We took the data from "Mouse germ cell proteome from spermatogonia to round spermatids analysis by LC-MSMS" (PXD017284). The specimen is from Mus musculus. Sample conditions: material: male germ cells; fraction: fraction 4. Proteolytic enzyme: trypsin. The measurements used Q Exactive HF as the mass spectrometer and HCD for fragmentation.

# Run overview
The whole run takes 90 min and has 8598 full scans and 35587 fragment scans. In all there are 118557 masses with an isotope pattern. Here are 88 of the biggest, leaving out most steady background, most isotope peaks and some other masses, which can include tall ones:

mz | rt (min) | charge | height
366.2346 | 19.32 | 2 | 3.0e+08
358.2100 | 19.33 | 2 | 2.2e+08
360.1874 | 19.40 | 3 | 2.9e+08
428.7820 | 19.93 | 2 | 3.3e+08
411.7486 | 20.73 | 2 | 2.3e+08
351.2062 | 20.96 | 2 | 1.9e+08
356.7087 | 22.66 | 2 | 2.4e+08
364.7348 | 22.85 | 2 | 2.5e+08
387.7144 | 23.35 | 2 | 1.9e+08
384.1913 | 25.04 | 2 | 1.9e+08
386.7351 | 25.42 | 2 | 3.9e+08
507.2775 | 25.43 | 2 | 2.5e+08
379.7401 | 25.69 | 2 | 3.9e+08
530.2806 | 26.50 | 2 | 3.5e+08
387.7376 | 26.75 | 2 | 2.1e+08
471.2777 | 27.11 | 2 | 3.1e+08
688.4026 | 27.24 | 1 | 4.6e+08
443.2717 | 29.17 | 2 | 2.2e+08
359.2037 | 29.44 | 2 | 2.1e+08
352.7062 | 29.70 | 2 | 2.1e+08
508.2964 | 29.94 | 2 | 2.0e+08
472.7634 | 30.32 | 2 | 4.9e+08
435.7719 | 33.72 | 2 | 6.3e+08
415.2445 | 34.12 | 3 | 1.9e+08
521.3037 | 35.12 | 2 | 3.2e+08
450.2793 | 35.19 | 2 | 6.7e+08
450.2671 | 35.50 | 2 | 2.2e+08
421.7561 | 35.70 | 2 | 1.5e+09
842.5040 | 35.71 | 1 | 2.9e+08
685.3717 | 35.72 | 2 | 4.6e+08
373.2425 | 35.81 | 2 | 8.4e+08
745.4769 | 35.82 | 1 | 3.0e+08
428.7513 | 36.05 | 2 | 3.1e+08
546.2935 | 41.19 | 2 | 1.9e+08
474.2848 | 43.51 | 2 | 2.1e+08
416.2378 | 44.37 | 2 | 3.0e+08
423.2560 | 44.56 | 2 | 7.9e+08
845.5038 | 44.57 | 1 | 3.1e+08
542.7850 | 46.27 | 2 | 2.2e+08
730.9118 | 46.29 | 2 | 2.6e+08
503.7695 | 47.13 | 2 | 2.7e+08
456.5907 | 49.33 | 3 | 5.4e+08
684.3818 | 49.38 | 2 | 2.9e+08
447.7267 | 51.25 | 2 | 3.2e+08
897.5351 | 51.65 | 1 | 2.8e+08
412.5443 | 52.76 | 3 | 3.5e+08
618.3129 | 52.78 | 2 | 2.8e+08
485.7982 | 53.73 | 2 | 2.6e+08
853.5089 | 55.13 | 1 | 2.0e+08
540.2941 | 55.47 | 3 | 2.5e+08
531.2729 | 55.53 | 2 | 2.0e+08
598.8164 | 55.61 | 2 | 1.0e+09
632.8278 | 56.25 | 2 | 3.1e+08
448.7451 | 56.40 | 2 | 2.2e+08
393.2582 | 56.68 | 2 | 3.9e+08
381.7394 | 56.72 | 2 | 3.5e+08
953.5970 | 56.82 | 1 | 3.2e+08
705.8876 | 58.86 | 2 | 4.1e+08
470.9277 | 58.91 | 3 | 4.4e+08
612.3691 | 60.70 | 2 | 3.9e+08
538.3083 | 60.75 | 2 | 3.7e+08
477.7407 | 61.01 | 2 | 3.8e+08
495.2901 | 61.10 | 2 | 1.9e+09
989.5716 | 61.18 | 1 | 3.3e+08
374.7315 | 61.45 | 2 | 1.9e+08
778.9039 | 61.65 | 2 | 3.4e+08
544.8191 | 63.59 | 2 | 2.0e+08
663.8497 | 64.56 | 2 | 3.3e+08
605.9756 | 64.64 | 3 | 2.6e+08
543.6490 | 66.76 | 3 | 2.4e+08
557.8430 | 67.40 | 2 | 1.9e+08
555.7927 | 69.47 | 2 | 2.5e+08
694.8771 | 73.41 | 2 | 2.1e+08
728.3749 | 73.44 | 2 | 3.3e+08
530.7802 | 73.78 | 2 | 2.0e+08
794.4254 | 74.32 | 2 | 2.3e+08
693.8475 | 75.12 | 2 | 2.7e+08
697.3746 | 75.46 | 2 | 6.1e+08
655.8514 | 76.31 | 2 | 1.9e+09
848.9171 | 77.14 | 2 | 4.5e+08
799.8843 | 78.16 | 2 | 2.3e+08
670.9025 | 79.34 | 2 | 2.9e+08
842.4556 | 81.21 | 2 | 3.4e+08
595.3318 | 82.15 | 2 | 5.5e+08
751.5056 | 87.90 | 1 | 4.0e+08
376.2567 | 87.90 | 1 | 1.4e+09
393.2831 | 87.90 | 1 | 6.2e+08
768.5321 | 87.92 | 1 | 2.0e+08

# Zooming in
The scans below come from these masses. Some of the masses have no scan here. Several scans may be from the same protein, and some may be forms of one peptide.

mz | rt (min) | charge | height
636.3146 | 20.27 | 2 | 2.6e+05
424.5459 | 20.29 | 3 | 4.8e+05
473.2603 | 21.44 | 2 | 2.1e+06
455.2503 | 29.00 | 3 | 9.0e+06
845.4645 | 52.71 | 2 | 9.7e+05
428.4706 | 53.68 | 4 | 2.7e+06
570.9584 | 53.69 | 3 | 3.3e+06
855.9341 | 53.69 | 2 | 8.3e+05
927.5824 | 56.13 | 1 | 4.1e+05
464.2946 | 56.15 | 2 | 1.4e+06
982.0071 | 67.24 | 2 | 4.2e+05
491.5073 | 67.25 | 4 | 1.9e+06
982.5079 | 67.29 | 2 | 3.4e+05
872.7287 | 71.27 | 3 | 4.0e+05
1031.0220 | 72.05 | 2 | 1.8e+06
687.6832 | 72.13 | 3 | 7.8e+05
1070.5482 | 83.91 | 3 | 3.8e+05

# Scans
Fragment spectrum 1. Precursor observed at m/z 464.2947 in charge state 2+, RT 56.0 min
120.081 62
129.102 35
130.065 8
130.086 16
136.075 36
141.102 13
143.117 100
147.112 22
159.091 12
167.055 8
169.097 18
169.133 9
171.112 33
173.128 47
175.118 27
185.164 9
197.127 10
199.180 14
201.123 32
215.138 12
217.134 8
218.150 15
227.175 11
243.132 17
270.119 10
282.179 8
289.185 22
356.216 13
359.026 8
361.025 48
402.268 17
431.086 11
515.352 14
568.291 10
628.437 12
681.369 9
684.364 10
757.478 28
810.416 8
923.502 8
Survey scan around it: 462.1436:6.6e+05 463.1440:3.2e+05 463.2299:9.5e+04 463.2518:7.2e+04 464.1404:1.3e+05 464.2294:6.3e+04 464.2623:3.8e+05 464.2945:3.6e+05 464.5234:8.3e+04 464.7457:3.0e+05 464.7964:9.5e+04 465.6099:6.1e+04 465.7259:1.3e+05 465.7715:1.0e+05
Match: AVELLLAAK (99%)
Source protein: Intraflagellar transport protein 140 homolog (Ift140, E9PY46)
Peak annotations:
120.081 62 unknown
129.102 35 y1-18
130.065 8 unknown
130.086 16 y1-17
136.075 36 unknown
141.102 13 unknown
143.117 100 a2
147.112 22 y1
159.091 12 unknown
167.055 8 unknown
169.097 18 unknown
169.133 9 unknown
171.112 33 b2
173.128 47 unknown
175.118 27 unknown
185.164 9 unknown
197.127 10 unknown
199.180 14 unknown
201.123 32 y2-17
215.138 12 unknown
217.134 8 unknown
218.150 15 y2
227.175 11 unknown
243.132 17 unknown
270.119 10 unknown
282.179 8 unknown
289.185 22 y3
356.216 13 ELL internal
359.026 8 unknown
361.025 48 unknown
402.268 17 y4
431.086 11 unknown
515.352 14 y5
568.291 10 unknown
628.437 12 y6
681.369 9 unknown
684.364 10 unknown
757.478 28 y7
810.416 8 unknown
923.502 8 unknown

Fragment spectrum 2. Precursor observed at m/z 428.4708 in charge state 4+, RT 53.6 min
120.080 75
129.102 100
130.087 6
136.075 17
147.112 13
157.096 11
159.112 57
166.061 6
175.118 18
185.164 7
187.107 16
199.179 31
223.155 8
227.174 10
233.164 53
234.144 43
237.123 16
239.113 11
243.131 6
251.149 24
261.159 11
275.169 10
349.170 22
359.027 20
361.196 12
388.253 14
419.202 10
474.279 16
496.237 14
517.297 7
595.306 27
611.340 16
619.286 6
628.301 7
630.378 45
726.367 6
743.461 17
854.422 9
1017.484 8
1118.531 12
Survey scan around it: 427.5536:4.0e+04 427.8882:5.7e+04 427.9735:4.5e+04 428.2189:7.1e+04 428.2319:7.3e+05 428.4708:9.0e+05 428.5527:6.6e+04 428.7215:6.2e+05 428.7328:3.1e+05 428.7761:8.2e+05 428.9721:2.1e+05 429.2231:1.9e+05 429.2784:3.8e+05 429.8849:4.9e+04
Match: GVSVLHTYQDHLWR (99%)
Source protein: Eukaryotic translation initiation factor 2D (Eif2d, Q61211)
Peak annotations:
120.080 75 unknown
129.102 100 a2
130.087 6 unknown
136.075 17 imm(Y)
147.112 13 unknown
157.096 11 b2
159.112 57 unknown
166.061 6 unknown
175.118 18 y1
185.164 7 unknown
187.107 16 unknown
199.179 31 unknown
223.155 8 unknown
227.174 10 unknown
233.164 53 unknown
234.144 43 unknown
237.123 16 unknown
239.113 11 unknown
243.131 6 unknown
251.149 24 unknown
261.159 11 unknown
275.169 10 unknown
349.170 22 unknown
359.027 20 unknown
361.196 12 y2
388.253 14 unknown
419.202 10 y9^3+
474.279 16 y3
496.237 14 unknown
517.297 7 unknown
595.306 27 unknown
611.340 16 y4
619.286 6 unknown
628.301 7 y9^2+
630.378 45 unknown
726.367 6 y5
743.461 17 unknown
854.422 9 y6
1017.484 8 y7
1118.531 12 y8

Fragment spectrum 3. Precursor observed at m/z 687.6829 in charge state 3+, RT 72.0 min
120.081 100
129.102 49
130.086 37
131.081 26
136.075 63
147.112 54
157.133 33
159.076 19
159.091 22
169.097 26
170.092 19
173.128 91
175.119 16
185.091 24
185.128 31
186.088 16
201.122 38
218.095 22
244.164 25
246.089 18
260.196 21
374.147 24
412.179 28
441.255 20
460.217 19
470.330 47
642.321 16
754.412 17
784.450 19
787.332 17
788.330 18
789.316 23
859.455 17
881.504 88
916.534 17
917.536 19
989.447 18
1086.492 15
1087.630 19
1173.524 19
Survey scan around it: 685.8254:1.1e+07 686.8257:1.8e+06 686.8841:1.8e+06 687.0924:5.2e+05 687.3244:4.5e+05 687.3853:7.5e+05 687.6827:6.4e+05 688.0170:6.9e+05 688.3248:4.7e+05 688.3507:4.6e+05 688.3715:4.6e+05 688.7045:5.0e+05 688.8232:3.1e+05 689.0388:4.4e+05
Match: NMQPAYQVTFPGQEPILK (90%)
Source protein: Eukaryotic translation initiation factor 2D (Eif2d, Q61211)
Peak annotations:
120.081 100 imm(F)
129.102 49 y1-18
130.086 37 y1-17
131.081 26 unknown
136.075 63 imm(Y)
147.112 54 y1
157.133 33 unknown
159.076 19 unknown
159.091 22 unknown
169.097 26 PA internal
170.092 19 unknown
173.128 91 VT-28 internal
175.119 16 unknown
185.091 24 unknown
185.128 31 unknown
186.088 16 GQ internal
201.122 38 VT internal
218.095 22 a2
244.164 25 unknown
246.089 18 b2
260.196 21 y2
374.147 24 b3
412.179 28 PGQE internal
441.255 20 y8^2+
460.217 19 QPAY internal
470.330 47 y4
642.321 16 unknown
754.412 17 unknown
784.450 19 y7
787.332 17 unknown
788.330 18 unknown
789.316 23 unknown
859.455 17 unknown
881.504 88 y8
916.534 17 unknown
917.536 19 unknown
989.447 18 unknown
1086.492 15 unknown
1087.630 19 unknown
1173.524 19 unknown

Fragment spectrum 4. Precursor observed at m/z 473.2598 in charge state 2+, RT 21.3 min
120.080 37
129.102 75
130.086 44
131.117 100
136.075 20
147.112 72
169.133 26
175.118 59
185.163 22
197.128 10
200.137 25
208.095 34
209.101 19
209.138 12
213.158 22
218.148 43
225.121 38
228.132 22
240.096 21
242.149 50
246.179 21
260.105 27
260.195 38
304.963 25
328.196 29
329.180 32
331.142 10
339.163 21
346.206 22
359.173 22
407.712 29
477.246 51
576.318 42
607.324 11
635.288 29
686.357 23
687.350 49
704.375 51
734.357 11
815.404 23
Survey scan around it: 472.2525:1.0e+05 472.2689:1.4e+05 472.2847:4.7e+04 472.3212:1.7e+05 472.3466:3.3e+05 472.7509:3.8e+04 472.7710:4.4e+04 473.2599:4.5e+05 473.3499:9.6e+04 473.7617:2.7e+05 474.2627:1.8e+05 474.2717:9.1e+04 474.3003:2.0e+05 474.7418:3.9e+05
Match: LQQVMQAK (99%)
Source protein: Protein polybromo-1 (Pbrm1, Q8BSQ9)
Peak annotations:
120.080 37 unknown
129.102 75 y1-18
130.086 44 y1-17
131.117 100 unknown
136.075 20 unknown
147.112 72 y1
169.133 26 unknown
175.118 59 unknown
185.163 22 unknown
197.128 10 unknown
200.137 25 y2-18
208.095 34 unknown
209.101 19 unknown
209.138 12 unknown
213.158 22 unknown
218.148 43 y2
225.121 38 b2-17
228.132 22 unknown
240.096 21 unknown
242.149 50 b2
246.179 21 unknown
260.105 27 unknown
260.195 38 unknown
304.963 25 unknown
328.196 29 y3-18
329.180 32 y3-17
331.142 10 MQA internal
339.163 21 unknown
346.206 22 y3
359.173 22 QVM internal
407.712 29 unknown
477.246 51 y4
576.318 42 y5
607.324 11 unknown
635.288 29 unknown
686.357 23 unknown
687.350 49 y6-17
704.375 51 y6
734.357 11 unknown
815.404 23 y7-17

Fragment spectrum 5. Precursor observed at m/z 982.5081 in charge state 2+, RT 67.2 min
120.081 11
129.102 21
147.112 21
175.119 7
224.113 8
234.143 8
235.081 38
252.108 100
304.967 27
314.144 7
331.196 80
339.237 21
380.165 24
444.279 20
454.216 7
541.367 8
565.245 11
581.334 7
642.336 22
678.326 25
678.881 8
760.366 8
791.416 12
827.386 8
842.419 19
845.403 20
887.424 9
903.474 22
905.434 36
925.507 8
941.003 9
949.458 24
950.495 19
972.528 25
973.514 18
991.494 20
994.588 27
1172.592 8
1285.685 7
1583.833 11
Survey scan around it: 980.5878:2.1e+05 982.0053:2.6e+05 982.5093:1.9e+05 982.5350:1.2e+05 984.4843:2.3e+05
Match: NHQGQLIAEPFFHLPSK as its M+1 isotope (99%)
Source protein: Protein polybromo-1 (Pbrm1, Q8BSQ9)
Peak annotations:
120.081 11 imm(F)
129.102 21 y1-18
147.112 21 y1
175.119 7 unknown
224.113 8 a2
234.143 8 y2
235.081 38 b2-17
252.108 100 b2
304.967 27 unknown
314.144 7 QGQ internal
331.196 80 y3
339.237 21 unknown
380.165 24 b3
444.279 20 y4
454.216 7 unknown
541.367 8 unknown
565.245 11 b5
581.334 7 y5
642.336 22 PFFHL internal
678.326 25 b6
678.881 8 unknown
760.366 8 b13^2+
791.416 12 b7
827.386 8 unknown
842.419 19 unknown
845.403 20 unknown
887.424 9 unknown
903.474 22 unknown
905.434 36 unknown
925.507 8 unknown
941.003 9 unknown
949.458 24 unknown
950.495 19 unknown
972.528 25 y8
973.514 18 unknown
991.494 20 b9
994.588 27 unknown
1172.592 8 y10
1285.685 7 y11
1583.833 11 y14

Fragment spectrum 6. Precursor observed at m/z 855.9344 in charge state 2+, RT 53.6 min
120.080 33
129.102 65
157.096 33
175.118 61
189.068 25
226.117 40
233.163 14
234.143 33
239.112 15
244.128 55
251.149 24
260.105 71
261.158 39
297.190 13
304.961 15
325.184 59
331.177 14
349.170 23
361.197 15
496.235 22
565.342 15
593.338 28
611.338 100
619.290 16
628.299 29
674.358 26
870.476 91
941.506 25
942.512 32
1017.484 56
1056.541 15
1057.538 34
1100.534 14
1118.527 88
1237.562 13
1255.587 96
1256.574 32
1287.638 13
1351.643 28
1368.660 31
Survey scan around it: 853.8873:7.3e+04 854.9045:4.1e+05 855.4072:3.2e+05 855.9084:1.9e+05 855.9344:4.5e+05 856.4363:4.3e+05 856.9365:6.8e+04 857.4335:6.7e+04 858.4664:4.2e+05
The same neutral mass as scan 2, at another charge and at about the same time. The peaks in common include that scan's b2, y1, y2, y4, y7, y8 and y9^2+.
Match: GVSVLHTYQDHLWR (99%)
Source protein: Eukaryotic translation initiation factor 2D (Eif2d, Q61211)
Peak annotations:
120.080 33 unknown
129.102 65 a2
157.096 33 b2
175.118 61 y1
189.068 25 unknown
226.117 40 b3-18
233.163 14 unknown
234.143 33 unknown
239.112 15 HT internal
244.128 55 b3
251.149 24 LH internal
260.105 71 unknown
261.158 39 unknown
297.190 13 unknown
304.961 15 unknown
325.184 59 b4-18
331.177 14 unknown
349.170 23 unknown
361.197 15 y2
496.235 22 unknown
565.342 15 a6
593.338 28 b6
611.338 100 y4
619.290 16 unknown
628.299 29 y9^2+
674.358 26 unknown
870.476 91 unknown
941.506 25 unknown
942.512 32 unknown
1017.484 56 y7
1056.541 15 unknown
1057.538 34 unknown
1100.534 14 b10
1118.527 88 y8
1237.562 13 unknown
1255.587 96 y9
1256.574 32 unknown
1287.638 13 unknown
1351.643 28 y10-17
1368.660 31 y10
Looks chimeric with: MGAVFM[Oxidation]DAPVSGGVGAAR/2 at m/z 854.91, with b2 189.07, b3 260.11, y8 674.36, y10 870.48, y11 941.51, y12 1056.54

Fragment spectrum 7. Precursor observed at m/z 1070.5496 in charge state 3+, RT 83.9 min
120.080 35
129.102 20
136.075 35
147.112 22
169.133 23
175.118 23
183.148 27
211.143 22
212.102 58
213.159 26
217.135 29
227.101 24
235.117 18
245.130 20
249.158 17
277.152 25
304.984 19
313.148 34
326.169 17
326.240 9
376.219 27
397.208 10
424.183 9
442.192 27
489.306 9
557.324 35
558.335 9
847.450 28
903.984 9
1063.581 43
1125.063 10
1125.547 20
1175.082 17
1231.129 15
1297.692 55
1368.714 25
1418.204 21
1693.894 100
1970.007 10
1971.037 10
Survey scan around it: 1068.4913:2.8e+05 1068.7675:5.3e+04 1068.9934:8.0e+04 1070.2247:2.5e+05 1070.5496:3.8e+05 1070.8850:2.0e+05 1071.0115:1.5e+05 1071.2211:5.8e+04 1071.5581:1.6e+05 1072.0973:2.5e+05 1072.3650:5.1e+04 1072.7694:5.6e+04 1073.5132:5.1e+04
Match: GNPN[Deamidated]TESAAALVIYLPEVAPHPVYFPALEK as its M+1 isotope (35%) or GN[Deamidated]PNTESAAALVIYLPEVAPHPVYFPALEK as its M+1 isotope (35%) or GNPNTESAAALVIYLPEVAPHPVYFPALEK as its M+2 isotope (20%)
The 1 Da shift has two readings: isotope or deamidation.
Source protein: Phosphatidylinositol 4,5-bisphosphate 3-kinase catalytic subunit delta isoform (Pik3cd, O35904)
Peak annotations (best match):
120.080 35 imm(F)
129.102 20 y1-18
136.075 35 imm(Y)
147.112 22 y1
169.133 23 unknown
175.118 23 unknown
183.148 27 LP-28 internal
211.143 22 LP internal
212.102 58 NP internal
213.159 26 LV internal
217.135 29 unknown
227.101 24 PE internal
235.117 18 PH internal
245.130 20 unknown
249.158 17 IY-28 internal
277.152 25 IY internal
304.984 19 unknown
313.148 34 unknown
326.169 17 PEV internal
326.240 9 LVI internal
376.219 27 VIY internal
397.208 10 PEVA internal
424.183 9 unknown
442.192 27 unknown
489.306 9 LVIY internal
557.324 35 y5
558.335 9 unknown
847.450 28 y15^2+
903.984 9 y16^2+
1063.581 43 y9
1125.063 10 unknown
1125.547 20 unknown
1175.082 17 unknown
1231.129 15 unknown
1297.692 55 y11
1368.714 25 y12
1418.204 21 unknown
1693.894 100 y15
1970.007 10 y17
1971.037 10 unknown

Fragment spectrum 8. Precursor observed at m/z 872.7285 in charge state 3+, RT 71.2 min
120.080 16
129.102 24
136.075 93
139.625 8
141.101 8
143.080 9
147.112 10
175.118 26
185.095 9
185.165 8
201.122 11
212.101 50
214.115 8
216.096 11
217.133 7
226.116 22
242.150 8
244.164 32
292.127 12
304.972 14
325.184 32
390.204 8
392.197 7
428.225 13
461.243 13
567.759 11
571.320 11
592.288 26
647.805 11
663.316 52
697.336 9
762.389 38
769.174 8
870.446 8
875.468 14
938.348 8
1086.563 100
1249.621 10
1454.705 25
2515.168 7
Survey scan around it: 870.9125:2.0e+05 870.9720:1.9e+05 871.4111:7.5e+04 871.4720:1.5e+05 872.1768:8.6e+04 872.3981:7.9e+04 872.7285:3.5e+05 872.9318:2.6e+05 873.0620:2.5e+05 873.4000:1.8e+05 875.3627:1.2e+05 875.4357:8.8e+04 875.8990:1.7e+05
Match: TNSAENNTASSSMAYPNLVAMASQR as its M+1 isotope (90%)
Source protein: Immunoglobulin-binding protein 1 (Igbp1, Q61249)
Peak annotations:
120.080 16 unknown
129.102 24 unknown
136.075 93 imm(Y)
139.625 8 unknown
141.101 8 unknown
143.080 9 unknown
147.112 10 unknown
175.118 26 y1
185.095 9 unknown
185.165 8 unknown
201.122 11 unknown
212.101 50 PN internal
214.115 8 unknown
216.096 11 b2
217.133 7 unknown
226.116 22 unknown
242.150 8 unknown
244.164 32 unknown
292.127 12 unknown
304.972 14 unknown
325.184 32 PNL internal
390.204 8 y3
392.197 7 unknown
428.225 13 unknown
461.243 13 y4
567.759 11 unknown
571.320 11 unknown
592.288 26 y5
647.805 11 unknown
663.316 52 y6
697.336 9 unknown
762.389 38 y7
769.174 8 unknown
870.446 8 unknown
875.468 14 y8
938.348 8 unknown
1086.563 100 y10
1249.621 10 y11
1454.705 25 unknown
2515.168 7 unknown

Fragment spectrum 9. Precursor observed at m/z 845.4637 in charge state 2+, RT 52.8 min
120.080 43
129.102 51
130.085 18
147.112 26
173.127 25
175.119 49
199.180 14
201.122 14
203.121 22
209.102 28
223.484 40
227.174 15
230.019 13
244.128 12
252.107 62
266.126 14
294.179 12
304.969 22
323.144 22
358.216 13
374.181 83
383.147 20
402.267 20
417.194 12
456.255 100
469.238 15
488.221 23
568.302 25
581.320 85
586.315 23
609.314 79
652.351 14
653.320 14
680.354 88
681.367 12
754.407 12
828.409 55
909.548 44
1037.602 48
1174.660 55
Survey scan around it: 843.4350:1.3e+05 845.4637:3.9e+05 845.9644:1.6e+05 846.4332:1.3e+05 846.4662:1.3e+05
Match: TVDTVHQGLGLLPPSR (90%)
Source protein: Intraflagellar transport protein 140 homolog (Ift140, E9PY46)
Peak annotations:
120.080 43 unknown
129.102 51 unknown
130.085 18 unknown
147.112 26 unknown
173.127 25 a2
175.119 49 y1
199.180 14 unknown
201.122 14 b2
203.121 22 unknown
209.102 28 unknown
223.484 40 unknown
227.174 15 unknown
230.019 13 unknown
244.128 12 unknown
252.107 62 unknown
266.126 14 unknown
294.179 12 unknown
304.969 22 unknown
323.144 22 HQG internal
358.216 13 unknown
374.181 83 unknown
383.147 20 unknown
402.267 20 unknown
417.194 12 b4
456.255 100 y4
469.238 15 unknown
488.221 23 unknown
568.302 25 unknown
581.320 85 unknown
586.315 23 unknown
609.314 79 unknown
652.351 14 unknown
653.320 14 b6
680.354 88 unknown
681.367 12 unknown
754.407 12 unknown
828.409 55 unknown
909.548 44 y9
1037.602 48 y10
1174.660 55 y11

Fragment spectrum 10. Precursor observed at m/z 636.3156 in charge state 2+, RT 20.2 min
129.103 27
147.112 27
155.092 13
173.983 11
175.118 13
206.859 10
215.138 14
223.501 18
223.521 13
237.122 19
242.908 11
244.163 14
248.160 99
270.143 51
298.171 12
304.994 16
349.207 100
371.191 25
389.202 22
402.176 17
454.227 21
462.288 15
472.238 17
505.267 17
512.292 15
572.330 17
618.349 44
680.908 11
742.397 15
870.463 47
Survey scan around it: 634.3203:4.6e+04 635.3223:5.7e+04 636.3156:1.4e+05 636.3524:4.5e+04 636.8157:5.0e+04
Match: TYHQMVLHSR (90%)
Source protein: Zinc finger protein 516 (Znf516, Q7TSH3)
Peak annotations:
129.103 27 unknown
147.112 27 unknown
155.092 13 unknown
173.983 11 unknown
175.118 13 y1
206.859 10 unknown
215.138 14 unknown
223.501 18 unknown
223.521 13 unknown
237.122 19 a2
242.908 11 unknown
244.163 14 unknown
248.160 99 unknown
270.143 51 unknown
298.171 12 unknown
304.994 16 unknown
349.207 100 unknown
371.191 25 unknown
389.202 22 unknown
402.176 17 b3
454.227 21 unknown
462.288 15 unknown
472.238 17 unknown
505.267 17 unknown
512.292 15 y4
572.330 17 unknown
618.349 44 unknown
680.908 11 unknown
742.397 15 y6
870.463 47 y7

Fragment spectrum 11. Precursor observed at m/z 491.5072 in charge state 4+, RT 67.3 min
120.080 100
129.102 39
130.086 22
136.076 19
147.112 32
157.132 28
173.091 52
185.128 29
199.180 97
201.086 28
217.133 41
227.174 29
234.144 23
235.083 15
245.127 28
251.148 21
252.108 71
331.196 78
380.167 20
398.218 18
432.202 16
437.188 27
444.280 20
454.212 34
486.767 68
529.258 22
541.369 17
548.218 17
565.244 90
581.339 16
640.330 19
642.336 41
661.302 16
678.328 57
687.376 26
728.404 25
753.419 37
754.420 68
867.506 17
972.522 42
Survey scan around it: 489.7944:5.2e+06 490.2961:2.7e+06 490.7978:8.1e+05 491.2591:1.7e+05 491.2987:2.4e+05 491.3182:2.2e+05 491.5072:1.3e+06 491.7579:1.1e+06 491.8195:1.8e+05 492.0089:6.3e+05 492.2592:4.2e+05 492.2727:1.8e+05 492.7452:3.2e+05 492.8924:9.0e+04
Match: NHQGQLIAEPFFHLPSK (99%)
Source protein: Protein polybromo-1 (Pbrm1, Q8BSQ9)
Peak annotations:
120.080 100 imm(F)
129.102 39 y1-18
130.086 22 y1-17
136.076 19 unknown
147.112 32 y1
157.132 28 IA-28 internal
173.091 52 AE-28 internal
185.128 29 IA internal
199.180 97 LI-28 internal
201.086 28 AE internal
217.133 41 PF-28 internal
227.174 29 LI internal
234.144 23 y2
235.083 15 b2-17
245.127 28 PF internal
251.148 21 HL internal
252.108 71 b2
331.196 78 y3
380.167 20 b3
398.218 18 FHL internal
432.202 16 FFH internal
437.188 27 b4
444.280 20 y4
454.212 34 unknown
486.767 68 y8^2+
529.258 22 unknown
541.369 17 unknown
548.218 17 b5-17
565.244 90 b5
581.339 16 y5
640.330 19 unknown
642.336 41 PFFHL internal
661.302 16 b6-17
678.328 57 b6
687.376 26 unknown
728.404 25 y6
753.419 37 unknown
754.420 68 unknown
867.506 17 unknown
972.522 42 y8

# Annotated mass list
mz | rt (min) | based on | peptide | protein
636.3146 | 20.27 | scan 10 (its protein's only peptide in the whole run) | TYHQMVLHSR | Znf516 (rests on one peptide)
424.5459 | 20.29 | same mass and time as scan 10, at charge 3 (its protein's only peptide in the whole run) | TYHQMVLHSR | Znf516 (rests on one peptide)
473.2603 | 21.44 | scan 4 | LQQVMQAK | Pbrm1
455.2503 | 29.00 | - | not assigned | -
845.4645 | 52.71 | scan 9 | TVDTVHQGLGLLPPSR | Ift140
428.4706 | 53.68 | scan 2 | GVSVLHTYQDHLWR | Eif2d
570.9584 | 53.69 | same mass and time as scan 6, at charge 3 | GVSVLHTYQDHLWR | Eif2d
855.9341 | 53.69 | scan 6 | GVSVLHTYQDHLWR | Eif2d
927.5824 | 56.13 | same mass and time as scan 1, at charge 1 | AVELLLAAK | Ift140
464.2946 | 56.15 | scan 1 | AVELLLAAK | Ift140
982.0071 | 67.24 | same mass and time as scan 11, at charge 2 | NHQGQLIAEPFFHLPSK | Pbrm1
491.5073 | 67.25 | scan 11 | NHQGQLIAEPFFHLPSK | Pbrm1
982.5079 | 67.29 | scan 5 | NHQGQLIAEPFFHLPSK as its M+1 isotope | Pbrm1
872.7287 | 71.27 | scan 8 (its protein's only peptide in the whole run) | TNSAENNTASSSMAYPNLVAMASQR as its M+1 isotope | Igbp1 (rests on one peptide)
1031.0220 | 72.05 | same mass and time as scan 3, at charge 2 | NMQPAYQVTFPGQEPILK | Eif2d
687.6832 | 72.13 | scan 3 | NMQPAYQVTFPGQEPILK | Eif2d
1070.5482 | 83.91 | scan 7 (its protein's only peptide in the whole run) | GNPN[Deamidated]TESAAALVIYLPEVAPHPVYFPALEK as its M+1 isotope (uncertain) | Pik3cd (rests on one peptide)

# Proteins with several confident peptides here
- Scans 1 and 9: 2 peptides of Intraflagellar transport protein 140 homolog (Ift140, E9PY46). These scans cover residues 1143-1151 and 1420-1435 of its 1464 residues.
- Scans 2, 3 and 6: 2 peptides of Eukaryotic translation initiation factor 2D (Eif2d, Q61211). These scans cover residues 165-178 and 454-471 of its 570 residues.
- Scans 4, 5 and 11: 2 peptides of Protein polybromo-1 (Pbrm1, Q8BSQ9). These scans cover residues 398-414 and 476-483 of its 1634 residues.